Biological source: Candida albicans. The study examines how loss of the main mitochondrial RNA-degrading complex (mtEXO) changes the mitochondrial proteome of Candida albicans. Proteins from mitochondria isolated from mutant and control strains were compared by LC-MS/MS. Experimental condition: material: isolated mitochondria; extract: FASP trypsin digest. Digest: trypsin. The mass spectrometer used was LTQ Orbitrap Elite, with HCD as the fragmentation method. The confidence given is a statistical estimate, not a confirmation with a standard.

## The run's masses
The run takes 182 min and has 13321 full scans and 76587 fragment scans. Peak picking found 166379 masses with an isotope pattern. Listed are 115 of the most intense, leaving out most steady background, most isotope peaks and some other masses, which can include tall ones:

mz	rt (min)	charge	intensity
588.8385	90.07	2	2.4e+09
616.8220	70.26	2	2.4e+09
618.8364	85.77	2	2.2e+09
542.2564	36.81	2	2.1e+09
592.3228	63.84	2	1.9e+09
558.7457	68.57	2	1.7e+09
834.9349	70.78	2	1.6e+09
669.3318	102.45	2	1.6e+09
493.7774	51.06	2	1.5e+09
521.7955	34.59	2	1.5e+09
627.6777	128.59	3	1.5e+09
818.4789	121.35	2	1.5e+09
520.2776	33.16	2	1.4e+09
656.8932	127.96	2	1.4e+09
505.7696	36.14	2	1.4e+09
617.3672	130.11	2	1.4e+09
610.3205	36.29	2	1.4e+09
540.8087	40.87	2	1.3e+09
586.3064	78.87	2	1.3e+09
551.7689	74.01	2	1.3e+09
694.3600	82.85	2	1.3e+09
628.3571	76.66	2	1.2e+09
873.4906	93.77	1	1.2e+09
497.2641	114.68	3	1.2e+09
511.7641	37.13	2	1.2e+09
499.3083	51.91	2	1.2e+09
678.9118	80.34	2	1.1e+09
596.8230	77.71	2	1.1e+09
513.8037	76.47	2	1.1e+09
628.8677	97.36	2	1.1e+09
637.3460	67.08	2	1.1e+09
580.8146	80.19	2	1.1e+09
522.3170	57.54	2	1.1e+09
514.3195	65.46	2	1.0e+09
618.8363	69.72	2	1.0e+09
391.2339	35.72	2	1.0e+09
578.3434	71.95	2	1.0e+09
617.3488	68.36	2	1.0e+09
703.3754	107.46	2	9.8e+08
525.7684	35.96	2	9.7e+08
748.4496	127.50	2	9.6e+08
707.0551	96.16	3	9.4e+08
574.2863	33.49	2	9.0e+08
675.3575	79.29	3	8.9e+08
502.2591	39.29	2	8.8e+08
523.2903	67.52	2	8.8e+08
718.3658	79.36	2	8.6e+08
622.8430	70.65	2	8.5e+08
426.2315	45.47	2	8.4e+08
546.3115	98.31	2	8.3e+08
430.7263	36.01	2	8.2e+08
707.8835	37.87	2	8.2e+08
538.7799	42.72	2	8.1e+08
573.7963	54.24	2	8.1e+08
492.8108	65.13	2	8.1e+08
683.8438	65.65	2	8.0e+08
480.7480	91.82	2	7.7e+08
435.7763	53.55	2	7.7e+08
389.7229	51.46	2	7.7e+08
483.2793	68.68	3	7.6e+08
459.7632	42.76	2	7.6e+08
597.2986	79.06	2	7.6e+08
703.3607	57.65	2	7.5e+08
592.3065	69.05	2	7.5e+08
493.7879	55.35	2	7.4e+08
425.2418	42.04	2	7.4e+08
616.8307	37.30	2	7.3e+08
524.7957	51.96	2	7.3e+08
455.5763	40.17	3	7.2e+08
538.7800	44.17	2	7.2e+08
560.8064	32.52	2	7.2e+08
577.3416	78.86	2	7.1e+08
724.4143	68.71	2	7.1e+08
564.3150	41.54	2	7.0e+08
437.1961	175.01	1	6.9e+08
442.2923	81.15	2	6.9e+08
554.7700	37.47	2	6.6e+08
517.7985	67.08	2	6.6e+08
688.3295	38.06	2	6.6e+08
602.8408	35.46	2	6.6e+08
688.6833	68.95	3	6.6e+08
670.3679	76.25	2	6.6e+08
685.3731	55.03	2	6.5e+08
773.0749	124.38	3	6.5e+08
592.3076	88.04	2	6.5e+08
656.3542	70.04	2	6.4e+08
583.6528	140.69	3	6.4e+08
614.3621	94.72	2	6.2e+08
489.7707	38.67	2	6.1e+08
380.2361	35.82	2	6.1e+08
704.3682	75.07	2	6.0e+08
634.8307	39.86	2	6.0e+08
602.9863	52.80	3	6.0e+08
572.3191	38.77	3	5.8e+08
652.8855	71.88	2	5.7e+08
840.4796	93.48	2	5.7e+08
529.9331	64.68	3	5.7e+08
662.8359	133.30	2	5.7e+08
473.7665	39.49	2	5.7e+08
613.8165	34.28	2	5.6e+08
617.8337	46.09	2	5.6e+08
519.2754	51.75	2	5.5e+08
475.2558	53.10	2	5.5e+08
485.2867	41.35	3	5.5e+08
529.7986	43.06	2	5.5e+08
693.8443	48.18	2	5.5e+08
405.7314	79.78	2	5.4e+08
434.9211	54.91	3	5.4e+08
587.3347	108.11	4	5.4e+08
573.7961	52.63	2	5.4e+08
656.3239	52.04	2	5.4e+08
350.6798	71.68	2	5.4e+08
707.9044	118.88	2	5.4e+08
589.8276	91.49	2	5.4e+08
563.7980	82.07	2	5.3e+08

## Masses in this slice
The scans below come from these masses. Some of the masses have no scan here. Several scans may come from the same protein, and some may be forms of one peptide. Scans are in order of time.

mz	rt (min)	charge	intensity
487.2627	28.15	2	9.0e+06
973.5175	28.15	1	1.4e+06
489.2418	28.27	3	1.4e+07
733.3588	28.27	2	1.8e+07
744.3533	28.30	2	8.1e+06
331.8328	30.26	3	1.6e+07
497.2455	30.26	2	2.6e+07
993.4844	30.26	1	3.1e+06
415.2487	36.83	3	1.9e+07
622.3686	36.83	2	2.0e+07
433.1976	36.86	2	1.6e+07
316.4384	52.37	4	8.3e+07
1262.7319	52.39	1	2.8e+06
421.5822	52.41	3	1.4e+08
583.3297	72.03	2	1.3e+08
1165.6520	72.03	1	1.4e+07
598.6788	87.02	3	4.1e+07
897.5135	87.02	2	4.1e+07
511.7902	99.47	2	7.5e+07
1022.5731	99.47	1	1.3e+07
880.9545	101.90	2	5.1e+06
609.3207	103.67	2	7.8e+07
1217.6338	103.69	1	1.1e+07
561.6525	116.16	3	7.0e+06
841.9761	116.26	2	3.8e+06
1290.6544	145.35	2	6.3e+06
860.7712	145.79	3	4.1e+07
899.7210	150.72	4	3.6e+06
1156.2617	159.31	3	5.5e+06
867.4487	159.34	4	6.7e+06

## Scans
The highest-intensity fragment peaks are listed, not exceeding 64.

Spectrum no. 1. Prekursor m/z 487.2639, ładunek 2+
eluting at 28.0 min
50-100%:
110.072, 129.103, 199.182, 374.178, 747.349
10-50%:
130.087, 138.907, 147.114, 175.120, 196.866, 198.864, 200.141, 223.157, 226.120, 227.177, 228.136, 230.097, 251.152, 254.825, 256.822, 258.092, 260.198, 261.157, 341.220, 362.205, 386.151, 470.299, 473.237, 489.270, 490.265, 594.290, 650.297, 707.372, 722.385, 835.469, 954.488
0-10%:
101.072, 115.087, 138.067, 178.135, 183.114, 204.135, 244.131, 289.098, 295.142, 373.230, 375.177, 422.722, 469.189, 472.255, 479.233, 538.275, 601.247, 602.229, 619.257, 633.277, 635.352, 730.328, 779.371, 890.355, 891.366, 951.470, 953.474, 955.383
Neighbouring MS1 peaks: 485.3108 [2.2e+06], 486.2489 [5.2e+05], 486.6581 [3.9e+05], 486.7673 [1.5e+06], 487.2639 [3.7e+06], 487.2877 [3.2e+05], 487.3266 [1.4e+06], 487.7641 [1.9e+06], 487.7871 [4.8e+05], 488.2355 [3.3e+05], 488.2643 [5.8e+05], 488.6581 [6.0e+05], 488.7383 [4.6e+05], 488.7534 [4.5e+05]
Match: ILPC[Carbamidomethyl]QTNK
Certainty: 99%
Source protein: Glycerol-3-phosphate dehydrogenase (GUT2, A0A1D8PMP1)
Interpreted peaks: 147.114 y1; 261.157 y2; 362.205 y3; 490.265 y4; 650.297 y5; 747.349 y6; 374.178 y6++; 227.177 b2; 129.103 y1-H2O; 130.087 y1-NH3; 244.131 y2-NH3; 472.255 y4-H2O; 473.237 y4-NH3; 730.328 y6-NH3; 199.182 a2; 386.151 int(PC[Carbamidomethyl]Q); 601.247 int(PC[Carbamidomethyl]QTN); 101.072 immonium Q

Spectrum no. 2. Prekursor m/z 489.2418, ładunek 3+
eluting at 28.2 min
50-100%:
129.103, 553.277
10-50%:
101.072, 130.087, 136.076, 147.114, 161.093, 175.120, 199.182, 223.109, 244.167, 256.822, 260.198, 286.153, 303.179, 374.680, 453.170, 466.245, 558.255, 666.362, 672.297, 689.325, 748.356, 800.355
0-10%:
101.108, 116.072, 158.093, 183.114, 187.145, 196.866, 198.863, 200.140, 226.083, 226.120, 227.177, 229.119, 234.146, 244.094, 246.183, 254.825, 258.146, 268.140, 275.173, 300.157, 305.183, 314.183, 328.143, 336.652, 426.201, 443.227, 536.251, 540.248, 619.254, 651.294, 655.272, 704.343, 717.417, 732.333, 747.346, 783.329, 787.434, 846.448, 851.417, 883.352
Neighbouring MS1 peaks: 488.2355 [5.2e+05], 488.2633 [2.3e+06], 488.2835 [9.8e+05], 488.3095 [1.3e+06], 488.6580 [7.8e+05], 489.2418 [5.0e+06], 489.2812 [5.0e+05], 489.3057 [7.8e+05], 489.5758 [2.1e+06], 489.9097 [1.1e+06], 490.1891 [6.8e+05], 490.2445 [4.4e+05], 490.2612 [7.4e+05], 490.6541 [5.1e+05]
Match: KANEDNQLSYQR
Certainty: 99%
Source protein: Glycerol-3-phosphate dehydrogenase (GUT2, A0A1D8PMP1)
Interpreted peaks: 175.120 y1; 303.179 y2; 466.245 y3; 553.277 y4; 666.362 y5; 200.140 b2; 314.183 b3; 443.227 b4; 558.255 b5; 672.297 b6; 336.652 b6++; 800.355 b7; 158.093 y1-NH3; 286.153 y2-NH3; 536.251 y4-NH3; 268.140 y4-H2O++; 183.114 b2-NH3; 426.201 b4-NH3; 540.248 b5-H2O; 655.272 b6-NH3; 328.143 b6-NH3++; 783.329 b7-NH3; 101.108 a1; 226.083 int(NE-H2O); 244.094 int(NE); 101.072 immonium Q; 136.076 immonium Y

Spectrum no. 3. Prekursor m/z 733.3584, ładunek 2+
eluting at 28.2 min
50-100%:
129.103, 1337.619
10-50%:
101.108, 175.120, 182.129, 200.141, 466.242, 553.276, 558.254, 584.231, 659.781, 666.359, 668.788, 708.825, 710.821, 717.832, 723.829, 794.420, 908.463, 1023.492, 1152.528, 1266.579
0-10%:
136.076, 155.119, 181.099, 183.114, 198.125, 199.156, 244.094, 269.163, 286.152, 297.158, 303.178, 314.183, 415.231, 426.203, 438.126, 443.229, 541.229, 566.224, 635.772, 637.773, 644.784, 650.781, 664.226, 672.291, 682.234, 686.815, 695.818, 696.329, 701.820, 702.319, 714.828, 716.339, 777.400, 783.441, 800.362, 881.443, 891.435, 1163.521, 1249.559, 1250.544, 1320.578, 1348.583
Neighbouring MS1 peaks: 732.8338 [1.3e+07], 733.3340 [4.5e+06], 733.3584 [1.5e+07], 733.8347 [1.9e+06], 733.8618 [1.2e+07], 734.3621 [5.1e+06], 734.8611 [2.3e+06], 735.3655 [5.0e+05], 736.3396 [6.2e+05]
Same neutral mass as scan 2, at another charge and at about the same time. Shared peaks include scan 2's b5, b6, b7, y1, y2, y3, y4 and y5.
Match: KANEDNQLSYQR
Certainty: 99%
Source protein: Glycerol-3-phosphate dehydrogenase (GUT2, A0A1D8PMP1)
Interpreted peaks: 175.120 y1; 303.178 y2; 466.242 y3; 553.276 y4; 666.359 y5; 794.420 y6; 908.463 y7; 1023.492 y8; 1152.528 y9; 1266.579 y10; 1337.619 y11; 200.141 b2; 314.183 b3; 443.229 b4; 558.254 b5; 672.291 b6; 800.362 b7; 286.152 y2-NH3; 777.400 y6-NH3; 891.435 y7-NH3; 1249.559 y10-NH3; 1320.578 y11-NH3; 182.129 b2-H2O; 183.114 b2-NH3; 297.158 b3-NH3; 426.203 b4-NH3; 541.229 b5-NH3; 101.108 a1; 415.231 a4; 244.094 int(NE); 136.076 immonium Y

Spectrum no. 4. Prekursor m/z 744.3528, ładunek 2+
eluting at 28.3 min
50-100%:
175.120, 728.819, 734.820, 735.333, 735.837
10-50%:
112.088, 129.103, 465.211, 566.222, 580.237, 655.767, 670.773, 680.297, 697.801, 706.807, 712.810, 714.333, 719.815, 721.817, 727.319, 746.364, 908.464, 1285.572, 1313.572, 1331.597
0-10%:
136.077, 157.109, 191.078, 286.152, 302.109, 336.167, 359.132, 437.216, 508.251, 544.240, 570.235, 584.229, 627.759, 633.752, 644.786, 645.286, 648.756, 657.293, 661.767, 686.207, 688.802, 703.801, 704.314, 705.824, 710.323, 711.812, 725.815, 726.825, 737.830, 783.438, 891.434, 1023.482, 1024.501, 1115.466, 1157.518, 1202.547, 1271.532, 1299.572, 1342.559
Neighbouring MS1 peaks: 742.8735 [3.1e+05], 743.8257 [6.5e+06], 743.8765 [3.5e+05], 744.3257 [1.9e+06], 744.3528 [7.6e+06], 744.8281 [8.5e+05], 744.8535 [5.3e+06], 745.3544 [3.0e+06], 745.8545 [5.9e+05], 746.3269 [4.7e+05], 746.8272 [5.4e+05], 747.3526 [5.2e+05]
Match: KANEDNQLSYQR with a sodium ion in place of a proton (+21.982 Da); the site is not settled
Certainty: 40%
Source protein: Glycerol-3-phosphate dehydrogenase (GUT2, A0A1D8PMP1), if the peptide is right
Interpreted peaks: 175.120 y1; 908.464 y7; 1023.482 y8; 644.786 y10++; 680.297 y11++; 465.211 b4; 580.237 b5; 1313.572 b11; 657.293 b11++; 157.109 y1-H2O; 286.152 y2-NH3; 891.434 y7-NH3; 1271.532 y10-NH3; 1342.559 y11-NH3; 437.216 a4; 735.333 parent-H2O++; 735.837 parent-NH3++; 112.088 immonium R-NH3; 136.077 immonium Y; 645.286 y10++ iso1

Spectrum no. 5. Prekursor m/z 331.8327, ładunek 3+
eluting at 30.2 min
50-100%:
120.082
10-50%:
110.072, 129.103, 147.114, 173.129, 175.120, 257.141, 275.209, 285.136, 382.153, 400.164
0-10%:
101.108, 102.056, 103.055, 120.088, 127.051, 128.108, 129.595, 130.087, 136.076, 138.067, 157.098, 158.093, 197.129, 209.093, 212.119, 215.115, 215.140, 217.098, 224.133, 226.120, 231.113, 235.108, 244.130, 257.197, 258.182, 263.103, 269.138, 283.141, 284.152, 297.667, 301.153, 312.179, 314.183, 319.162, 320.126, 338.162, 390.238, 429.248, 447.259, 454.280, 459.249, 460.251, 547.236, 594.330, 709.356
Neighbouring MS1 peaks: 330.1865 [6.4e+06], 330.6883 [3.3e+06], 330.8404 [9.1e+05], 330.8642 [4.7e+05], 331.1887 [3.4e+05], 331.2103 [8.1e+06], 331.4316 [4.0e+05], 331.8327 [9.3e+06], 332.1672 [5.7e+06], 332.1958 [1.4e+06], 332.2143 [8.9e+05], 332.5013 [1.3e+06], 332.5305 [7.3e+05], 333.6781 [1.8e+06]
Match: HFDFGDKK
Certainty: 99%
Source protein: Glycerol-3-phosphate dehydrogenase (GUT2, A0A1D8PMP1)
Interpreted peaks: 147.114 y1; 275.209 y2; 390.238 y3; 447.259 y4; 224.133 y4++; 594.330 y5; 297.667 y5++; 709.356 y6; 285.136 b2; 400.164 b3; 547.236 b4; 129.103 y1-H2O; 130.087 y1-NH3; 257.197 y2-H2O; 258.182 y2-NH3; 129.595 y2-NH3++; 429.248 y4-H2O; 382.153 b3-H2O; 257.141 a2; 235.108 int(FD-CO); 244.130 int(DK); 263.103 int(FD); 301.153 int(GDK); 320.126 int(DFG); 101.108 immonium K; 110.072 immonium H; 120.082 immonium F

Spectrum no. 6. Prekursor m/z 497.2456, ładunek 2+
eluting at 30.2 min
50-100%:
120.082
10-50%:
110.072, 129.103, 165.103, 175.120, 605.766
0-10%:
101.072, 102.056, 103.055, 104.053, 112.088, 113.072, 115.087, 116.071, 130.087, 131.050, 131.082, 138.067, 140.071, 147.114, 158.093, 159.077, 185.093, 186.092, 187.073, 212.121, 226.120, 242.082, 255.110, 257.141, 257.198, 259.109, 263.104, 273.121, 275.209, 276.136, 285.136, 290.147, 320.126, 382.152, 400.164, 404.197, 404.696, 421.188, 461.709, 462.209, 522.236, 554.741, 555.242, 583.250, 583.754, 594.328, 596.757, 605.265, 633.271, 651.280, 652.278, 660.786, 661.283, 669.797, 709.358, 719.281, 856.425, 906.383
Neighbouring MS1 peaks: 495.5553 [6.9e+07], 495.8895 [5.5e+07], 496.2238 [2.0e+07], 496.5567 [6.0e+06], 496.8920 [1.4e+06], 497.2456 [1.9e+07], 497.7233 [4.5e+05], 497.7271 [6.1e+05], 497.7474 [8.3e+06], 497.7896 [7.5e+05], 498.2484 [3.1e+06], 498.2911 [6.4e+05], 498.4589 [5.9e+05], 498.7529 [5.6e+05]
Same neutral mass as scan 5, at another charge and at about the same time. The peaks in common include scan 5's b2, b3, y1, y2, y5 and y6.
Match: HFDFGDKK
Certainty: 99%
Source protein: Glycerol-3-phosphate dehydrogenase (GUT2, A0A1D8PMP1)
Interpreted peaks: 147.114 y1; 275.209 y2; 594.328 y5; 709.358 y6; 856.425 y7; 285.136 b2; 400.164 b3; 719.281 b6; 129.103 y1-H2O; 130.087 y1-NH3; 257.198 y2-H2O; 382.152 b3-H2O; 257.141 a2; 263.104 int(FD); 320.126 int(DFG); 110.072 immonium H; 120.082 immonium F

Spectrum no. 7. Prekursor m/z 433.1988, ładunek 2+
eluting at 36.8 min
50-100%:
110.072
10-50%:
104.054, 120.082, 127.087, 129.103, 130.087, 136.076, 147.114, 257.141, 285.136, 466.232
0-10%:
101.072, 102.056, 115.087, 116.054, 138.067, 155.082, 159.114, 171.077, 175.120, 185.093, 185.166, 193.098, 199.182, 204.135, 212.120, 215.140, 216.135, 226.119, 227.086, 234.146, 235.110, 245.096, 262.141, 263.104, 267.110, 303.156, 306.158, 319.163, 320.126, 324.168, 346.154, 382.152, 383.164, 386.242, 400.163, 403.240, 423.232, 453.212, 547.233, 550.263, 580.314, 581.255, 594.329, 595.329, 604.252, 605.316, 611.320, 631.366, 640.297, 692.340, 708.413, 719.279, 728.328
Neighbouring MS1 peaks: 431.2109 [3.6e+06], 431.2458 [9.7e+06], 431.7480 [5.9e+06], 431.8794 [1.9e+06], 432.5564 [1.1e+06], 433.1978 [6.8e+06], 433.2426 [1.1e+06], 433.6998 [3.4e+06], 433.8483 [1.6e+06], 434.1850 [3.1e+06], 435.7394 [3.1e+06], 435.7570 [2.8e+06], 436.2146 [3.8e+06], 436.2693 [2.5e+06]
Relative to scan 5, this peptide measures about 128.09 Da lighter. The peaks in common include scan 5's b2, b3, b4 and y1. Shifted by that mass: that scan's y3 to 262.141 (y2 here), y4 to 319.163 (y3 here), y5 to 466.232 (y4 here), y6 to 581.255 (y5 here).
Match: HFDFGDK
Certainty: 99%
Source protein: Glycerol-3-phosphate dehydrogenase (GUT2, A0A1D8PMP1)
Interpreted peaks: 147.114 y1; 262.141 y2; 319.163 y3; 466.232 y4; 581.255 y5; 728.328 y6; 285.136 b2; 400.163 b3; 547.233 b4; 604.252 b5; 719.279 b6; 129.103 y1-H2O; 130.087 y1-NH3; 382.152 b3-H2O; 257.141 a2; 235.110 int(FD-CO); 263.104 int(FD); 320.126 int(DFG); 110.072 immonium H; 120.082 immonium F

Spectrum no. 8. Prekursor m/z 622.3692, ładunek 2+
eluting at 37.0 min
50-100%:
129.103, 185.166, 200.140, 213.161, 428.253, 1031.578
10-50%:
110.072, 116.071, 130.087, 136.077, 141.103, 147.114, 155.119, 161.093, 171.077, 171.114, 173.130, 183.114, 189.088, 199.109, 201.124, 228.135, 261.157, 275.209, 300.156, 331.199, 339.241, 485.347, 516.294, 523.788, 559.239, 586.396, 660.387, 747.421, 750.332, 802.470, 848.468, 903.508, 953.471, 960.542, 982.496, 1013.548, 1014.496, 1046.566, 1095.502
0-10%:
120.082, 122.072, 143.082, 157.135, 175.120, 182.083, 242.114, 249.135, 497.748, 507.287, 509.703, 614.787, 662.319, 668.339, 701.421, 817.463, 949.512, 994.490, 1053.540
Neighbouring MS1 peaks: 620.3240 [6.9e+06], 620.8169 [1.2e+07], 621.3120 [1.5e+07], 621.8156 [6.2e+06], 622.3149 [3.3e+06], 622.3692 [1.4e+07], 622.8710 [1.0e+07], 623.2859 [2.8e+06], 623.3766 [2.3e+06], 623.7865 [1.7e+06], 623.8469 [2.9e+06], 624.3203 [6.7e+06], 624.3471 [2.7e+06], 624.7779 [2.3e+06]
Match: VLAGTTDTPLKK
Certainty: 99%
Source protein: Glycerol-3-phosphate dehydrogenase (GUT2, A0A1D8PMP1)
Interpreted peaks: 147.114 y1; 275.209 y2; 485.347 y4; 586.396 y5; 701.421 y6; 802.470 y7; 960.542 y9; 1031.578 y10; 516.294 y10++; 213.161 b2; 129.103 y1-H2O; 130.087 y1-NH3; 507.287 y10-H2O++; 185.166 a2; 339.241 int(PLK)

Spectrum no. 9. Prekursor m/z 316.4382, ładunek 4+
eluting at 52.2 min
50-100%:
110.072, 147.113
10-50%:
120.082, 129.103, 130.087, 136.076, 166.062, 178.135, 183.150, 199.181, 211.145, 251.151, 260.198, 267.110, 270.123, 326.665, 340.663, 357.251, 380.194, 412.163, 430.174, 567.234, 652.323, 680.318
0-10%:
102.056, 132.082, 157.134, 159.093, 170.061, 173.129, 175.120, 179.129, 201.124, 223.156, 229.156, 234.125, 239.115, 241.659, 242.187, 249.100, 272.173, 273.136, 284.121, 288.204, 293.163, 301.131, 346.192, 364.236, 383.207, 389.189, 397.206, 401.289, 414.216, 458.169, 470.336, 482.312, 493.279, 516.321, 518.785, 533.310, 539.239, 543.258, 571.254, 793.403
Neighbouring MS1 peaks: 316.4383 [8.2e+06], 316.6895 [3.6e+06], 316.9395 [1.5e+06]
Match: LIHEYHIPLK
Certainty: 99%
Source protein: Glycerol-3-phosphate dehydrogenase (GUT2, A0A1D8PMP1)
Interpreted peaks: 147.113 y1; 260.198 y2; 357.251 y3; 179.129 y3++; 470.336 y4; 518.785 y8++; 346.192 y8+++; 364.236 b3; 493.279 b4; 793.403 b6; 397.206 b6++; 129.103 y1-H2O; 130.087 y1-NH3; 242.187 y2-H2O; 199.181 a2; 380.194 int(IHE); 412.163 int(HEY-H2O); 414.216 int(YHI); 430.174 int(HEY); 543.258 int(IHEY); 567.234 int(HEYH); 102.056 immonium E; 110.072 immonium H; 136.076 immonium Y

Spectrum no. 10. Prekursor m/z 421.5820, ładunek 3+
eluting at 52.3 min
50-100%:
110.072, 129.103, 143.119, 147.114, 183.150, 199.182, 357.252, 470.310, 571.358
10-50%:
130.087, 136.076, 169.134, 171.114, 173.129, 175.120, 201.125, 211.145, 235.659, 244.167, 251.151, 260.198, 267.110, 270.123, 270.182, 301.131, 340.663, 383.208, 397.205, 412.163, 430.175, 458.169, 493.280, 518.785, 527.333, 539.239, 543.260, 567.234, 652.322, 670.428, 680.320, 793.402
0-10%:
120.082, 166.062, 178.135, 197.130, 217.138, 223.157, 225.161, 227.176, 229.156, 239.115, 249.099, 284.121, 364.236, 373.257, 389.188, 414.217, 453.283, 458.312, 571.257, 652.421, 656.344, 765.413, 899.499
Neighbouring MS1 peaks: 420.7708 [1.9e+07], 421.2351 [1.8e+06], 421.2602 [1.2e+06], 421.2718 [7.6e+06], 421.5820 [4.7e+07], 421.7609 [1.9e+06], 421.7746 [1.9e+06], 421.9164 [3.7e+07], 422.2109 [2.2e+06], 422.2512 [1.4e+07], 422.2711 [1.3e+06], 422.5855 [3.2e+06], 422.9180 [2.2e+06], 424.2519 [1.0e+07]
Same neutral mass as scan 9, at another charge and at about the same time. The peaks in common include scan 9's b3, b4, b6, b6++, y1, y2, y3 and y8++.
Match: LIHEYHIPLK
Certainty: 99%
Source protein: Glycerol-3-phosphate dehydrogenase (GUT2, A0A1D8PMP1)
Interpreted peaks: 147.114 y1; 260.198 y2; 357.252 y3; 899.499 y7; 518.785 y8++; 227.176 b2; 364.236 b3; 493.280 b4; 656.344 b5; 793.402 b6; 397.205 b6++; 129.103 y1-H2O; 130.087 y1-NH3; 199.182 a2; 765.413 a6; 412.163 int(HEY-H2O); 414.217 int(YHI); 430.175 int(HEY); 543.260 int(IHEY); 567.234 int(HEYH); 110.072 immonium H; 136.076 immonium Y

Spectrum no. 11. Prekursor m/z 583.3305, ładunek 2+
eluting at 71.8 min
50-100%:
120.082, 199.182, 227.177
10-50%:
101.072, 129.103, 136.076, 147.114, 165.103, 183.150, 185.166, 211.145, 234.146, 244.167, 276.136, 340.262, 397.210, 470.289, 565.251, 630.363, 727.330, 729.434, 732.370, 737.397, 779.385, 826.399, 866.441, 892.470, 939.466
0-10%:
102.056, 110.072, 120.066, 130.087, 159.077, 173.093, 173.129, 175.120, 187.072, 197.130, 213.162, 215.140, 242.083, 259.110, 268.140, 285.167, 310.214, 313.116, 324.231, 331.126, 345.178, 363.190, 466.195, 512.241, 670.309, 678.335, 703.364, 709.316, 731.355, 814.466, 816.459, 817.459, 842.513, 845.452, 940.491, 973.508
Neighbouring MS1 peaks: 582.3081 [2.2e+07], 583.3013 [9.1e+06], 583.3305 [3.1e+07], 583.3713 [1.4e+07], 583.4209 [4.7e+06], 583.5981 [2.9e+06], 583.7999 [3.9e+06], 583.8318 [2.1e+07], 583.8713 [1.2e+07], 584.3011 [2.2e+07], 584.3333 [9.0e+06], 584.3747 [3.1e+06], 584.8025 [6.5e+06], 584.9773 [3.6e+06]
Match: LILVGGTDYSK
Certainty: 99%
Source protein: Glycerol-3-phosphate dehydrogenase (GUT2, A0A1D8PMP1)
Interpreted peaks: 147.114 y1; 234.146 y2; 397.210 y3; 512.241 y4; 670.309 y6; 727.330 y7; 826.399 y8; 227.177 b2; 340.262 b3; 129.103 y1-H2O; 130.087 y1-NH3; 709.316 y7-H2O; 199.182 a2; 331.126 int(GGTD); 136.076 immonium Y
Further peaks fit a co-eluting peptide: LLPIVAQQGVK (2+), giving 324.231 b3; 630.363 y6; 729.434 y7; 842.513 y8

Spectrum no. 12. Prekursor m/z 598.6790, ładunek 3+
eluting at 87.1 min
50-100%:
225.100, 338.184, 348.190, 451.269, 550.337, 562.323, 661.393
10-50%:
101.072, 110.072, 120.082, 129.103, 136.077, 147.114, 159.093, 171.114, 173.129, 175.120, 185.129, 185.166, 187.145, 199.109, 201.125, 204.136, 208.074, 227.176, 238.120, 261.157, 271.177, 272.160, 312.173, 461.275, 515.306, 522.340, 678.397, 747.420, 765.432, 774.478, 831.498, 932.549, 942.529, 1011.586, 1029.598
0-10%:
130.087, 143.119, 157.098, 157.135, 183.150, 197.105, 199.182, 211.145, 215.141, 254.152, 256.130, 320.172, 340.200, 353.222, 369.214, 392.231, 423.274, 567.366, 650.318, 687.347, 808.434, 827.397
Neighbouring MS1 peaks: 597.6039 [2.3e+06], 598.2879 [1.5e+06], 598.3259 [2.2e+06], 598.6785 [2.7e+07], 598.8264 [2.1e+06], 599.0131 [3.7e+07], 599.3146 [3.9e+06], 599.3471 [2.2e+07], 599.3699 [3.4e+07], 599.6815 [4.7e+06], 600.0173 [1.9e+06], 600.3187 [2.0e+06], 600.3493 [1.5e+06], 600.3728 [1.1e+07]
Match: SHLLVQSPTGLVTISGGK
Certainty: 99%
Source protein: Glycerol-3-phosphate dehydrogenase (GUT2, A0A1D8PMP1)
Interpreted peaks: 147.114 y1; 204.136 y2; 261.157 y3; 348.190 y4; 461.275 y5; 562.323 y6; 661.393 y7; 774.478 y8; 831.498 y9; 932.549 y10; 1029.598 y11; 515.306 y11++; 225.100 b2; 338.184 b3; 451.269 b4; 550.337 b5; 678.397 b6; 765.432 b7; 129.103 y1-H2O; 130.087 y1-NH3; 1011.586 y11-H2O; 320.172 b3-H2O; 747.420 b7-H2O; 197.105 a2; 423.274 a4; 522.340 a5; 143.119 int(GL-CO); 171.114 int(GL); 173.129 int(VT-CO); 187.145 int(TI-CO); 199.109 int(PT); 199.182 int(LL-CO); 201.125 int(VT); 215.141 int(TI); 227.176 int(LL); 238.120 int(PTG-H2O); 254.152 int(TGL-H2O); 256.130 int(PTG); 272.160 int(TGL); 369.214 int(PTGL); 101.072 immonium Q; 110.072 immonium H

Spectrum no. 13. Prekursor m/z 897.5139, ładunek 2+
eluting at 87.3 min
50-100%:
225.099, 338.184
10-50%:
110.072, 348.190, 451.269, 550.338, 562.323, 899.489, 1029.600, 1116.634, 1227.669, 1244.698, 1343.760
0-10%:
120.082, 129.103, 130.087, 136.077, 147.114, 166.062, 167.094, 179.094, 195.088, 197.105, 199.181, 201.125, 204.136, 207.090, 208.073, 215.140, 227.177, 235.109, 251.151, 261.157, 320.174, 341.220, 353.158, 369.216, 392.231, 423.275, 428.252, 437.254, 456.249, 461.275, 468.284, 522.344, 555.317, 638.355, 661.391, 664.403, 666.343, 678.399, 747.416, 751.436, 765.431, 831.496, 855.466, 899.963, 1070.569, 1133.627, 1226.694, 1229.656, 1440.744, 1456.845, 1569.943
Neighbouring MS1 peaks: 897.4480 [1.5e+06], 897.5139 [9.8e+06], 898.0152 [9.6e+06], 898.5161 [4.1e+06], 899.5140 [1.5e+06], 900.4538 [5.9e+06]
Same neutral mass as scan 12, in a different charge state and at about the same time. The peaks in common include that scan's y2, y3, y4, y5, y6, y7, y9 and y11.
Match: SHLLVQSPTGLVTISGGK
Certainty: 99%
Source protein: Glycerol-3-phosphate dehydrogenase (GUT2, A0A1D8PMP1)
Interpreted peaks: 147.114 y1; 204.136 y2; 261.157 y3; 348.190 y4; 461.275 y5; 562.323 y6; 661.391 y7; 831.496 y9; 1029.600 y11; 1116.634 y12; 1244.698 y13; 1343.760 y14; 1456.845 y15; 1569.943 y16; 225.099 b2; 338.184 b3; 451.269 b4; 550.338 b5; 678.399 b6; 765.431 b7; 129.103 y1-H2O; 130.087 y1-NH3; 1227.669 y13-NH3; 207.090 b2-H2O; 320.174 b3-H2O; 747.416 b7-H2O; 197.105 a2; 423.275 a4; 522.344 a5; 199.181 int(LL-CO); 201.125 int(VT); 215.140 int(TI); 227.177 int(LL); 251.151 int(HL); 341.220 int(LVQ); 369.216 int(PTGL); 428.252 int(LVQS); 468.284 int(PTGLV); 110.072 immonium H

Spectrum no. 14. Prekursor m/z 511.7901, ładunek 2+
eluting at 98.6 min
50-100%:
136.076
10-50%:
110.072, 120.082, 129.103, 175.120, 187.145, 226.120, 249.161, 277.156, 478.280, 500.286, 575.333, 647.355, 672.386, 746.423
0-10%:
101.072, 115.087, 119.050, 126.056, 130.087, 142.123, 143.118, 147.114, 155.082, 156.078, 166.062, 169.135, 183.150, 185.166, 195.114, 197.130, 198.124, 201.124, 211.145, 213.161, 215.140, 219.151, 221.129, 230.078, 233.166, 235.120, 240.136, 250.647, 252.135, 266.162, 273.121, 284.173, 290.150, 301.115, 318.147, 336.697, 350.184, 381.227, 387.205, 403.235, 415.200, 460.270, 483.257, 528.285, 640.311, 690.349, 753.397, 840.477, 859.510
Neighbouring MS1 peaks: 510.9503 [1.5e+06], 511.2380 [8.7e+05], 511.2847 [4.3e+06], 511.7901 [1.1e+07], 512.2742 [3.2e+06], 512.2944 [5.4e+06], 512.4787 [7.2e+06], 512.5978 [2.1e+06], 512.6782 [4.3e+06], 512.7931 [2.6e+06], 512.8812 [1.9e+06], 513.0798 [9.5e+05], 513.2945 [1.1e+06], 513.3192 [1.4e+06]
Match: YLVFPIDR
Certainty: 99%
Source protein: Glycerol-3-phosphate dehydrogenase (GUT2, A0A1D8PMP1)
Interpreted peaks: 175.120 y1; 290.150 y2; 403.235 y3; 500.286 y4; 250.647 y4++; 647.355 y5; 746.423 y6; 859.510 y7; 277.156 b2; 273.121 y2-NH3; 483.257 y4-NH3; 249.161 a2; 183.150 int(PI-CO); 185.166 int(LV-CO); 211.145 int(PI); 213.161 int(LV); 120.082 immonium F; 136.076 immonium Y

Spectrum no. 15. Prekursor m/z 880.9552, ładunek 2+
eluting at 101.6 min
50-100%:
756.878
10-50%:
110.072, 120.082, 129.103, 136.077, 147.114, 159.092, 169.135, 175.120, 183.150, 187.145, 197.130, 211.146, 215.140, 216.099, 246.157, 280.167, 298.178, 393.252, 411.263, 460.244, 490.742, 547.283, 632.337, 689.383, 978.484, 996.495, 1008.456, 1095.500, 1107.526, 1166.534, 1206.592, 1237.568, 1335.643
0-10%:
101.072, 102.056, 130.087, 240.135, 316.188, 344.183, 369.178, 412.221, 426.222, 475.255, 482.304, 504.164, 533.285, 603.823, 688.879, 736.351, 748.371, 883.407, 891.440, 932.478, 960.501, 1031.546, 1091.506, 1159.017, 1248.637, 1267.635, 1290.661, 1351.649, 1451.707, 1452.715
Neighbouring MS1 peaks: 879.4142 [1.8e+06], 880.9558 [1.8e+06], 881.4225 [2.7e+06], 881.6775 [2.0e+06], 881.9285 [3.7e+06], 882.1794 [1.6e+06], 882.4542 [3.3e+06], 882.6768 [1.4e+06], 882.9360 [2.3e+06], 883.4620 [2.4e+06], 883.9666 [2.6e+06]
Match: LPVTLAATEEFEPSEK
Certainty: 99%
Source protein: Glycerol-3-phosphate dehydrogenase (GUT2, A0A1D8PMP1)
Interpreted peaks: 147.114 y1; 460.244 y4; 736.351 y6; 1095.500 y9; 1166.534 y10; 1237.568 y11; 1451.707 y13; 211.146 b2; 411.263 b4; 129.103 y1-H2O; 130.087 y1-NH3; 393.252 b4-H2O; 183.150 a2; 280.167 int(PVT-H2O); 298.178 int(PVT); 482.304 int(PVTLA); 102.056 immonium E; 120.082 immonium F; 1452.715 y13 iso1

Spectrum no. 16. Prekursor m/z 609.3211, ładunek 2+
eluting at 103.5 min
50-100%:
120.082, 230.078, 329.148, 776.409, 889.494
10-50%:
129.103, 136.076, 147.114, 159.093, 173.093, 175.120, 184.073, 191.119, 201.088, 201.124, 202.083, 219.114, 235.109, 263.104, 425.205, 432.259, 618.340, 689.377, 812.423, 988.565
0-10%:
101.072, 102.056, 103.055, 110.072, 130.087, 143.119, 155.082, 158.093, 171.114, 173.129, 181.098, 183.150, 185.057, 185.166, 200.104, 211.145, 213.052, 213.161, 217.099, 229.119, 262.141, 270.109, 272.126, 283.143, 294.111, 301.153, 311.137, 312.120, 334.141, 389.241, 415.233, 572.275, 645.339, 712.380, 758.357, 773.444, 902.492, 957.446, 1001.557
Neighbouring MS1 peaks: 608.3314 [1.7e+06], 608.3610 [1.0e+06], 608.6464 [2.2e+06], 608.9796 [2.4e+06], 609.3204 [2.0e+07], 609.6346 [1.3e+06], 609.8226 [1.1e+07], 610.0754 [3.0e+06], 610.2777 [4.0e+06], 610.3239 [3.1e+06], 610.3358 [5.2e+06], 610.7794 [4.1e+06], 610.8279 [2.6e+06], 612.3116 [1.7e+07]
Match: NDVLSAWSGIR
Certainty: 99%
Source protein: Glycerol-3-phosphate dehydrogenase (GUT2, A0A1D8PMP1)
Interpreted peaks: 175.120 y1; 432.259 y4; 618.340 y5; 689.377 y6; 776.409 y7; 889.494 y8; 988.565 y9; 230.078 b2; 329.148 b3; 158.093 y1-NH3; 415.233 y4-NH3; 213.052 b2-NH3; 311.137 b3-H2O; 312.120 b3-NH3; 425.205 b4-NH3; 202.083 a2; 301.153 a3; 143.119 int(GI-CO); 171.114 int(GI); 173.129 int(LS-CO); 185.166 int(VL-CO); 201.124 int(LS); 213.161 int(VL); 159.093 immonium W

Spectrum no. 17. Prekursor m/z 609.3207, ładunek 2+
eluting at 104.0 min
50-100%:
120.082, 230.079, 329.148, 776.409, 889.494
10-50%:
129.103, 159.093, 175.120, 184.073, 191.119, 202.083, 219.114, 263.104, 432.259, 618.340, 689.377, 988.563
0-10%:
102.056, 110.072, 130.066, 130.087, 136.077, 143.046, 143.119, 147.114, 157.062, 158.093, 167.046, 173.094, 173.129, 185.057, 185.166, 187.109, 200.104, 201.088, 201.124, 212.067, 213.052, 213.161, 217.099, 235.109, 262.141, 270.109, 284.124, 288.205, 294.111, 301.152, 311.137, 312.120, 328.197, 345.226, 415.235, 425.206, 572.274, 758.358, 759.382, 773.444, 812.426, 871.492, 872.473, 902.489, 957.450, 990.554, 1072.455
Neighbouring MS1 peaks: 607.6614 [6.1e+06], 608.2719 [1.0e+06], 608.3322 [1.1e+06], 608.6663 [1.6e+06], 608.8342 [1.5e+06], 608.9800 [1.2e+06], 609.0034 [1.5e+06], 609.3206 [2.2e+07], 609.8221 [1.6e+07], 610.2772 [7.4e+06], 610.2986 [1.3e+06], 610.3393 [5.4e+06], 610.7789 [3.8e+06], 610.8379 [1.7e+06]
The same precursor as scan 16. The peaks in common include that scan's b3, y1, y4, y5, y6, y7, y8 and y9.
Match: NDVLSAWSGIR
Certainty: 99%
Source protein: Glycerol-3-phosphate dehydrogenase (GUT2, A0A1D8PMP1)
Interpreted peaks: 175.120 y1; 288.205 y2; 345.226 y3; 432.259 y4; 618.340 y5; 689.377 y6; 776.409 y7; 889.494 y8; 988.563 y9; 230.079 b2; 329.148 b3; 158.093 y1-NH3; 328.197 y3-NH3; 415.235 y4-NH3; 759.382 y7-NH3; 871.492 y8-H2O; 872.473 y8-NH3; 212.067 b2-H2O; 213.052 b2-NH3; 311.137 b3-H2O; 312.120 b3-NH3; 425.206 b4-NH3; 202.083 a2; 301.152 a3; 173.129 int(LS-CO); 185.166 int(VL-CO); 201.124 int(LS); 213.161 int(VL); 159.093 immonium W

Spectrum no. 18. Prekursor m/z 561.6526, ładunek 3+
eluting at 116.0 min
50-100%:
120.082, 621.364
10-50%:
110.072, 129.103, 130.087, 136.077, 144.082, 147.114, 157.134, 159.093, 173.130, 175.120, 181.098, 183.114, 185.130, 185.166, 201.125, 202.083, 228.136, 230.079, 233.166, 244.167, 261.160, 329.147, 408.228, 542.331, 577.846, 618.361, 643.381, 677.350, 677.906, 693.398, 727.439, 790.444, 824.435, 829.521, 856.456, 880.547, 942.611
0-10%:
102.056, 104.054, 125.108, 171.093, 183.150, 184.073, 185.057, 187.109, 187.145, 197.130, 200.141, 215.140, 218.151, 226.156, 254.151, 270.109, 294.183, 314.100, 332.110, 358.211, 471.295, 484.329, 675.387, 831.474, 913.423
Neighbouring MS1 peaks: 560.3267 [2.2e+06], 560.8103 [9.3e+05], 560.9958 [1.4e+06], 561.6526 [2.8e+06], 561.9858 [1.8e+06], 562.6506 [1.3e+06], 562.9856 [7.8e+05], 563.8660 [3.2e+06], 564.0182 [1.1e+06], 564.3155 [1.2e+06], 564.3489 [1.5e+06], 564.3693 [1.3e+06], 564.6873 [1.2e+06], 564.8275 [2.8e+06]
Compared with scan 16, the neutral mass is about 465.31 Da heavier. Shared peaks include that scan's b2, b3 and y1.
Match: NDVLSAWSGIRPLVR
Certainty: 99%
Source protein: Glycerol-3-phosphate dehydrogenase (GUT2, A0A1D8PMP1)
Interpreted peaks: 175.120 y1; 484.329 y4; 542.331 y9++; 577.846 y10++; 621.364 y11++; 677.906 y12++; 727.439 y13++; 230.079 b2; 329.147 b3; 880.547 y8-NH3; 202.083 a2; 159.093 immonium W

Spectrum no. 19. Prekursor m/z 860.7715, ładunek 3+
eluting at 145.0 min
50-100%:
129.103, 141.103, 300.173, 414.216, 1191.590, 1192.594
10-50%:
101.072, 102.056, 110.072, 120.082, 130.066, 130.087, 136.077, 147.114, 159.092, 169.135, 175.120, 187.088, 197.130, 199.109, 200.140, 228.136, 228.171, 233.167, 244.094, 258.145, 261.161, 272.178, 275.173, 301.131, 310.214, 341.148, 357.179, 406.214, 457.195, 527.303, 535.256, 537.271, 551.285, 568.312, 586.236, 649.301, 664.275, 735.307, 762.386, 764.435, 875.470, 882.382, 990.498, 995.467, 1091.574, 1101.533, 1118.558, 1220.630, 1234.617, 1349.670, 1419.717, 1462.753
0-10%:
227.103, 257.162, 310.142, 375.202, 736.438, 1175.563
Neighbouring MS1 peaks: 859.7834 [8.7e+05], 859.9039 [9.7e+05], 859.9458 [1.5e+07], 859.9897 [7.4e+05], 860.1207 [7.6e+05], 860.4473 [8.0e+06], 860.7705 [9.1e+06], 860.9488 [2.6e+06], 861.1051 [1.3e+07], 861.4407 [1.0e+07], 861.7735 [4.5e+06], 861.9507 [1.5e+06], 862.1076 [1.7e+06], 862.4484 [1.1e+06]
Match: KVPENPVPTEEEIQDILNEMQK
Certainty: 99%
Source protein: Glycerol-3-phosphate dehydrogenase (GUT2, A0A1D8PMP1)
Interpreted peaks: 147.114 y1; 275.173 y2; 406.214 y3; 535.256 y4; 649.301 y5; 762.386 y6; 875.470 y7; 990.498 y8; 1118.558 y9; 228.171 b2; 568.312 b5; 764.435 b7; 1091.574 b10; 1220.630 b11; 1349.670 b12; 1462.753 b13; 129.103 y1-H2O; 130.087 y1-NH3; 257.162 y2-H2O; 258.145 y2-NH3; 1101.533 y9-NH3; 551.285 b5-NH3; 736.438 a7; 341.148 int(PEN); 357.179 int(IQD); 457.195 int(PTEE); 537.271 int(PENPV); 586.236 int(PTEEE); 101.072 immonium Q; 102.056 immonium E
Further peaks fit a co-eluting peptide: LWNLPVIFAC[Carbamidomethyl]ENNK (2+), giving 300.173 b2; 375.202 y3; 414.216 b3; 527.303 b4; 664.275 y5; 882.382 y7; 995.467 y8; 1191.590 y10

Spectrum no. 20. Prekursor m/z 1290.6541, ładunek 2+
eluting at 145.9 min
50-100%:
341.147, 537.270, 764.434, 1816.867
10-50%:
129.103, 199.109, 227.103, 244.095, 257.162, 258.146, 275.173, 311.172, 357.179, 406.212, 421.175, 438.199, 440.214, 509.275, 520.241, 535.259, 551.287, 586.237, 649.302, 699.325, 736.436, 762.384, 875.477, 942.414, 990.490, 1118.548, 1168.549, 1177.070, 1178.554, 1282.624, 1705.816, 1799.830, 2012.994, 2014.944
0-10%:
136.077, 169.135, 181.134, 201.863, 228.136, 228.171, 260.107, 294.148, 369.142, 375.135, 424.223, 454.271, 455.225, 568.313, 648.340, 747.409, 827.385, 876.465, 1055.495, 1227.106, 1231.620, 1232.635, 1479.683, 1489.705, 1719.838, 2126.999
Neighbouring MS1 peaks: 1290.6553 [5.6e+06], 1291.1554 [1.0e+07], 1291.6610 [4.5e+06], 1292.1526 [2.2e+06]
Same neutral mass as scan 19, at another charge. The peaks in common include scan 19's y2, y3, y4, y5, y6, y7, y8 and y9.
Match: KVPENPVPTEEEIQDILNEMQK
Certainty: 99%
Source protein: Glycerol-3-phosphate dehydrogenase (GUT2, A0A1D8PMP1)
Interpreted peaks: 275.173 y2; 406.212 y3; 535.259 y4; 649.302 y5; 762.384 y6; 875.477 y7; 990.490 y8; 1118.548 y9; 1231.620 y10; 1489.705 y12; 1719.838 y14; 1816.867 y15; 2012.994 y17; 2126.999 y18; 1177.070 y20++; 228.171 b2; 454.271 b4; 568.313 b5; 764.434 b7; 1705.816 b15; 129.103 y1-H2O; 257.162 y2-H2O; 258.146 y2-NH3; 1799.830 y15-NH3; 1055.495 y18-NH3++; 1168.549 y20-NH3++; 551.287 b5-NH3; 648.340 b6-NH3; 747.409 b7-NH3; 736.436 a7; 199.109 int(PT); 227.103 int(PE); 228.136 int(LN); 244.095 int(EN); 260.107 int(MQ); 311.172 int(NPV); 341.147 int(PEN); 357.179 int(IQD); 375.135 int(NEM); 438.199 int(PENP); 440.214 int(VPEN); 537.270 int(PENPV); 586.237 int(PTEEE); 699.325 int(PTEEEI)

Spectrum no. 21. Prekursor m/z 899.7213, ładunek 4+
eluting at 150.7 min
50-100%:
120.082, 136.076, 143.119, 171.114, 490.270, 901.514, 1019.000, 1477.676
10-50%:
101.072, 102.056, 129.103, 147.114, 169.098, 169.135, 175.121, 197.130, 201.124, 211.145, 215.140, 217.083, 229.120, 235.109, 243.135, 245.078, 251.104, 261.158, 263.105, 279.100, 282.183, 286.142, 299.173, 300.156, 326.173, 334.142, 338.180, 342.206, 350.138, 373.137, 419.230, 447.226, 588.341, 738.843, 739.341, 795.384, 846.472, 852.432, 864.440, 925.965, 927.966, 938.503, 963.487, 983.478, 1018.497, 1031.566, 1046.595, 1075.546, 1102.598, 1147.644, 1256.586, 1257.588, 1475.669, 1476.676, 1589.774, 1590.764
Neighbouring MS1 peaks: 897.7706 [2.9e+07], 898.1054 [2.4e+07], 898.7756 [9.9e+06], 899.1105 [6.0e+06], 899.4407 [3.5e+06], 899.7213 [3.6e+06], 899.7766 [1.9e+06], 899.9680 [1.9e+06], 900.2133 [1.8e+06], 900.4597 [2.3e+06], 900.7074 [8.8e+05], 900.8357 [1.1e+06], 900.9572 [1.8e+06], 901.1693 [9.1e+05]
Match: APLILDLYAESDYNKLPVTLAATEEFEPSEKK at M+1
Certainty: 55%
Source protein: Glycerol-3-phosphate dehydrogenase (GUT2, A0A1D8PMP1), if the peptide is right
Interpreted peaks: 147.114 y1; 588.341 y5; 169.098 b2; 282.183 b3; 129.103 y1-H2O; 102.056 immonium E; 120.082 immonium F; 136.076 immonium Y

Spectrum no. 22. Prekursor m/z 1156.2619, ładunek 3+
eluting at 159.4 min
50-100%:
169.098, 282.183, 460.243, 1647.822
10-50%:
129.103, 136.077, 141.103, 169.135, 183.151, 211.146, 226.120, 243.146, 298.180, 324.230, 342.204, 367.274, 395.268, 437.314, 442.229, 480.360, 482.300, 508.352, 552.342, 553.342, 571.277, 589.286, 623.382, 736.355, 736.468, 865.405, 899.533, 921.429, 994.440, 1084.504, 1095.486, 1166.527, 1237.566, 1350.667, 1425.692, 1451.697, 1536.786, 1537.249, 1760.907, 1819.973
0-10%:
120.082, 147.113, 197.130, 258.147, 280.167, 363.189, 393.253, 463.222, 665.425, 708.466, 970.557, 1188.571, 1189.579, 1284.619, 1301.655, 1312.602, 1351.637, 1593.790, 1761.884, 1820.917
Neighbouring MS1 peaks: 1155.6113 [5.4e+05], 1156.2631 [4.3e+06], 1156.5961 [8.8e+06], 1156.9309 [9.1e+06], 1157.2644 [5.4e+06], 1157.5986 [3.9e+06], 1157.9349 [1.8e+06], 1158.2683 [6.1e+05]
Against scan 15, this peptide measures about 1705.87 Da heavier. Recurring here: that scan's y1, y4, y6, y9, y10, y11 and y13.
Match: APLILDLYAESDYNKLPVTLAATEEFEPSEK
Certainty: 99%
Source protein: Glycerol-3-phosphate dehydrogenase (GUT2, A0A1D8PMP1)
Interpreted peaks: 147.113 y1; 363.189 y3; 460.243 y4; 589.286 y5; 736.355 y6; 865.405 y7; 994.440 y8; 1095.486 y9; 1166.527 y10; 1237.566 y11; 1451.697 y13; 1647.822 y15; 1760.907 y16; 1284.619 y23++; 169.098 b2; 282.183 b3; 395.268 b4; 508.352 b5; 623.382 b6; 736.468 b7; 899.533 b8; 970.557 b9; 1819.973 b16; 129.103 y1-H2O; 258.147 y2-H2O; 442.229 y4-H2O; 571.277 y5-H2O; 141.103 a2; 367.274 a4; 480.360 a5; 708.466 a7; 169.135 int(PV-CO); 183.151 int(PL-CO); 197.130 int(PV); 211.146 int(PL); 243.146 int(NK); 280.167 int(PVT-H2O); 298.180 int(PVT); 324.230 int(PLI); 342.204 int(ILD); 437.314 int(PLIL); 463.222 int(DLYA); 482.300 int(PVTLA); 552.342 int(PLILD); 553.342 int(PVTLAA); 665.425 int(PLILDL); 120.082 immonium F; 136.077 immonium Y

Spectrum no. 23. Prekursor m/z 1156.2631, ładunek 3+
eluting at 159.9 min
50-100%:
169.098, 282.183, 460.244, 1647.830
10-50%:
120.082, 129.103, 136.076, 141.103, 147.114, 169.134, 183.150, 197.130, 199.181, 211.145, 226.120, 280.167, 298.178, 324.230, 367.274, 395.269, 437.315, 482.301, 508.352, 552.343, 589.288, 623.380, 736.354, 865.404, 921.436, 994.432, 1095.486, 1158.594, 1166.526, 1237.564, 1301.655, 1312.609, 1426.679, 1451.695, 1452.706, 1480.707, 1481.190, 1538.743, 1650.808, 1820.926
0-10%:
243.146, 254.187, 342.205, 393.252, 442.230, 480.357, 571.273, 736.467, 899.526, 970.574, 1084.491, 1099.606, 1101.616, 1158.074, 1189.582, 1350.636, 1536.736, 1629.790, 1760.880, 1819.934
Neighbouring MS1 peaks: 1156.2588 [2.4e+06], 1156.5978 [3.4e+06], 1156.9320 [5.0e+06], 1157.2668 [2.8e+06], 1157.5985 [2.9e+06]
The same precursor as scan 22. Shared peaks include scan 22's y7, y8, y9, y10, y11, y13, y15 and y16.
Match: APLILDLYAESDYNKLPVTLAATEEFEPSEK
Certainty: 99%
Source protein: Glycerol-3-phosphate dehydrogenase (GUT2, A0A1D8PMP1)
Interpreted peaks: 147.114 y1; 460.244 y4; 589.288 y5; 736.354 y6; 865.404 y7; 994.432 y8; 1095.486 y9; 1166.526 y10; 1237.564 y11; 1350.636 y12; 1451.695 y13; 1647.830 y15; 1760.880 y16; 1536.736 y27++; 169.098 b2; 282.183 b3; 395.269 b4; 508.352 b5; 623.380 b6; 736.467 b7; 899.526 b8; 970.574 b9; 1099.606 b10; 1301.655 b12; 1819.934 b16; 129.103 y1-H2O; 442.230 y4-H2O; 571.273 y5-H2O; 1629.790 y15-H2O; 141.103 a2; 254.187 a3; 367.274 a4; 480.357 a5; 169.134 int(PV-CO); 183.150 int(PL-CO); 197.130 int(PV); 211.145 int(PL); 243.146 int(NK); 280.167 int(PVT-H2O); 298.178 int(PVT); 324.230 int(PLI); 342.205 int(ILD); 437.315 int(PLIL); 482.301 int(PVTLA); 552.343 int(PLILD); 120.082 immonium F; 136.076 immonium Y; 1452.706 y13 iso1; 1820.926 b16 iso1

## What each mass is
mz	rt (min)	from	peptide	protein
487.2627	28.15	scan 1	ILPC[Carbamidomethyl]QTNK	GUT2
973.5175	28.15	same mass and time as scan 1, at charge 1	ILPC[Carbamidomethyl]QTNK	GUT2
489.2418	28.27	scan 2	KANEDNQLSYQR	GUT2
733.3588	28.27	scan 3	KANEDNQLSYQR	GUT2
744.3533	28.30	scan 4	KANEDNQLSYQR and a sodium ion in place of a proton (+21.982 Da), position not fixed by the fragments (only a guess)	GUT2, if the peptide is right
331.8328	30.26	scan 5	HFDFGDKK	GUT2
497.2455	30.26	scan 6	HFDFGDKK	GUT2
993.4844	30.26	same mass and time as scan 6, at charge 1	HFDFGDKK	GUT2
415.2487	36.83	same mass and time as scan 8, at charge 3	VLAGTTDTPLKK	GUT2
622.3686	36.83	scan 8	VLAGTTDTPLKK	GUT2
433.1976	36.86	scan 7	HFDFGDK	GUT2
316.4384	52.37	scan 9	LIHEYHIPLK	GUT2
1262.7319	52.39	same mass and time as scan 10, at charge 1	LIHEYHIPLK	GUT2
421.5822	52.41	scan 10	LIHEYHIPLK	GUT2
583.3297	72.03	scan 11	LILVGGTDYSK	GUT2
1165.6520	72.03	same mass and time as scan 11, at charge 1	LILVGGTDYSK	GUT2
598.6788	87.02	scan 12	SHLLVQSPTGLVTISGGK	GUT2
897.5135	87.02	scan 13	SHLLVQSPTGLVTISGGK	GUT2
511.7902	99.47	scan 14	YLVFPIDR	GUT2
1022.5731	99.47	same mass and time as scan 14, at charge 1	YLVFPIDR	GUT2
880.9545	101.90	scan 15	LPVTLAATEEFEPSEK	GUT2
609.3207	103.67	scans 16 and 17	NDVLSAWSGIR	GUT2
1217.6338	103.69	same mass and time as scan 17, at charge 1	NDVLSAWSGIR	GUT2
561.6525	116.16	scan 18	NDVLSAWSGIRPLVR	GUT2
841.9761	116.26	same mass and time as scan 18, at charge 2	NDVLSAWSGIRPLVR	GUT2
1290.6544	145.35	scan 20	KVPENPVPTEEEIQDILNEMQK	GUT2
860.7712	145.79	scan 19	KVPENPVPTEEEIQDILNEMQK	GUT2
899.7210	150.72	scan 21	APLILDLYAESDYNKLPVTLAATEEFEPSEKK at M+1 (uncertain)	GUT2, if the peptide is right
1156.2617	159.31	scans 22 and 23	APLILDLYAESDYNKLPVTLAATEEFEPSEK	GUT2
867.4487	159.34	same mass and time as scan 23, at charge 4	APLILDLYAESDYNKLPVTLAATEEFEPSEK	GUT2

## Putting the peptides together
- Scans 1, 2, 3, 5, 6, 7, 8, 9, 10, 11, 12, 13, 14, 15, 16, 17, 18, 19, 20, 22 and 23: 14 peptides of Glycerol-3-phosphate dehydrogenase (GUT2, A0A1D8PMP1). These scans cover residues 352-407, 428-445, 463-489, 495-504 and 517-559 of its 650 residues. Scans 4 and 21 may belong here too.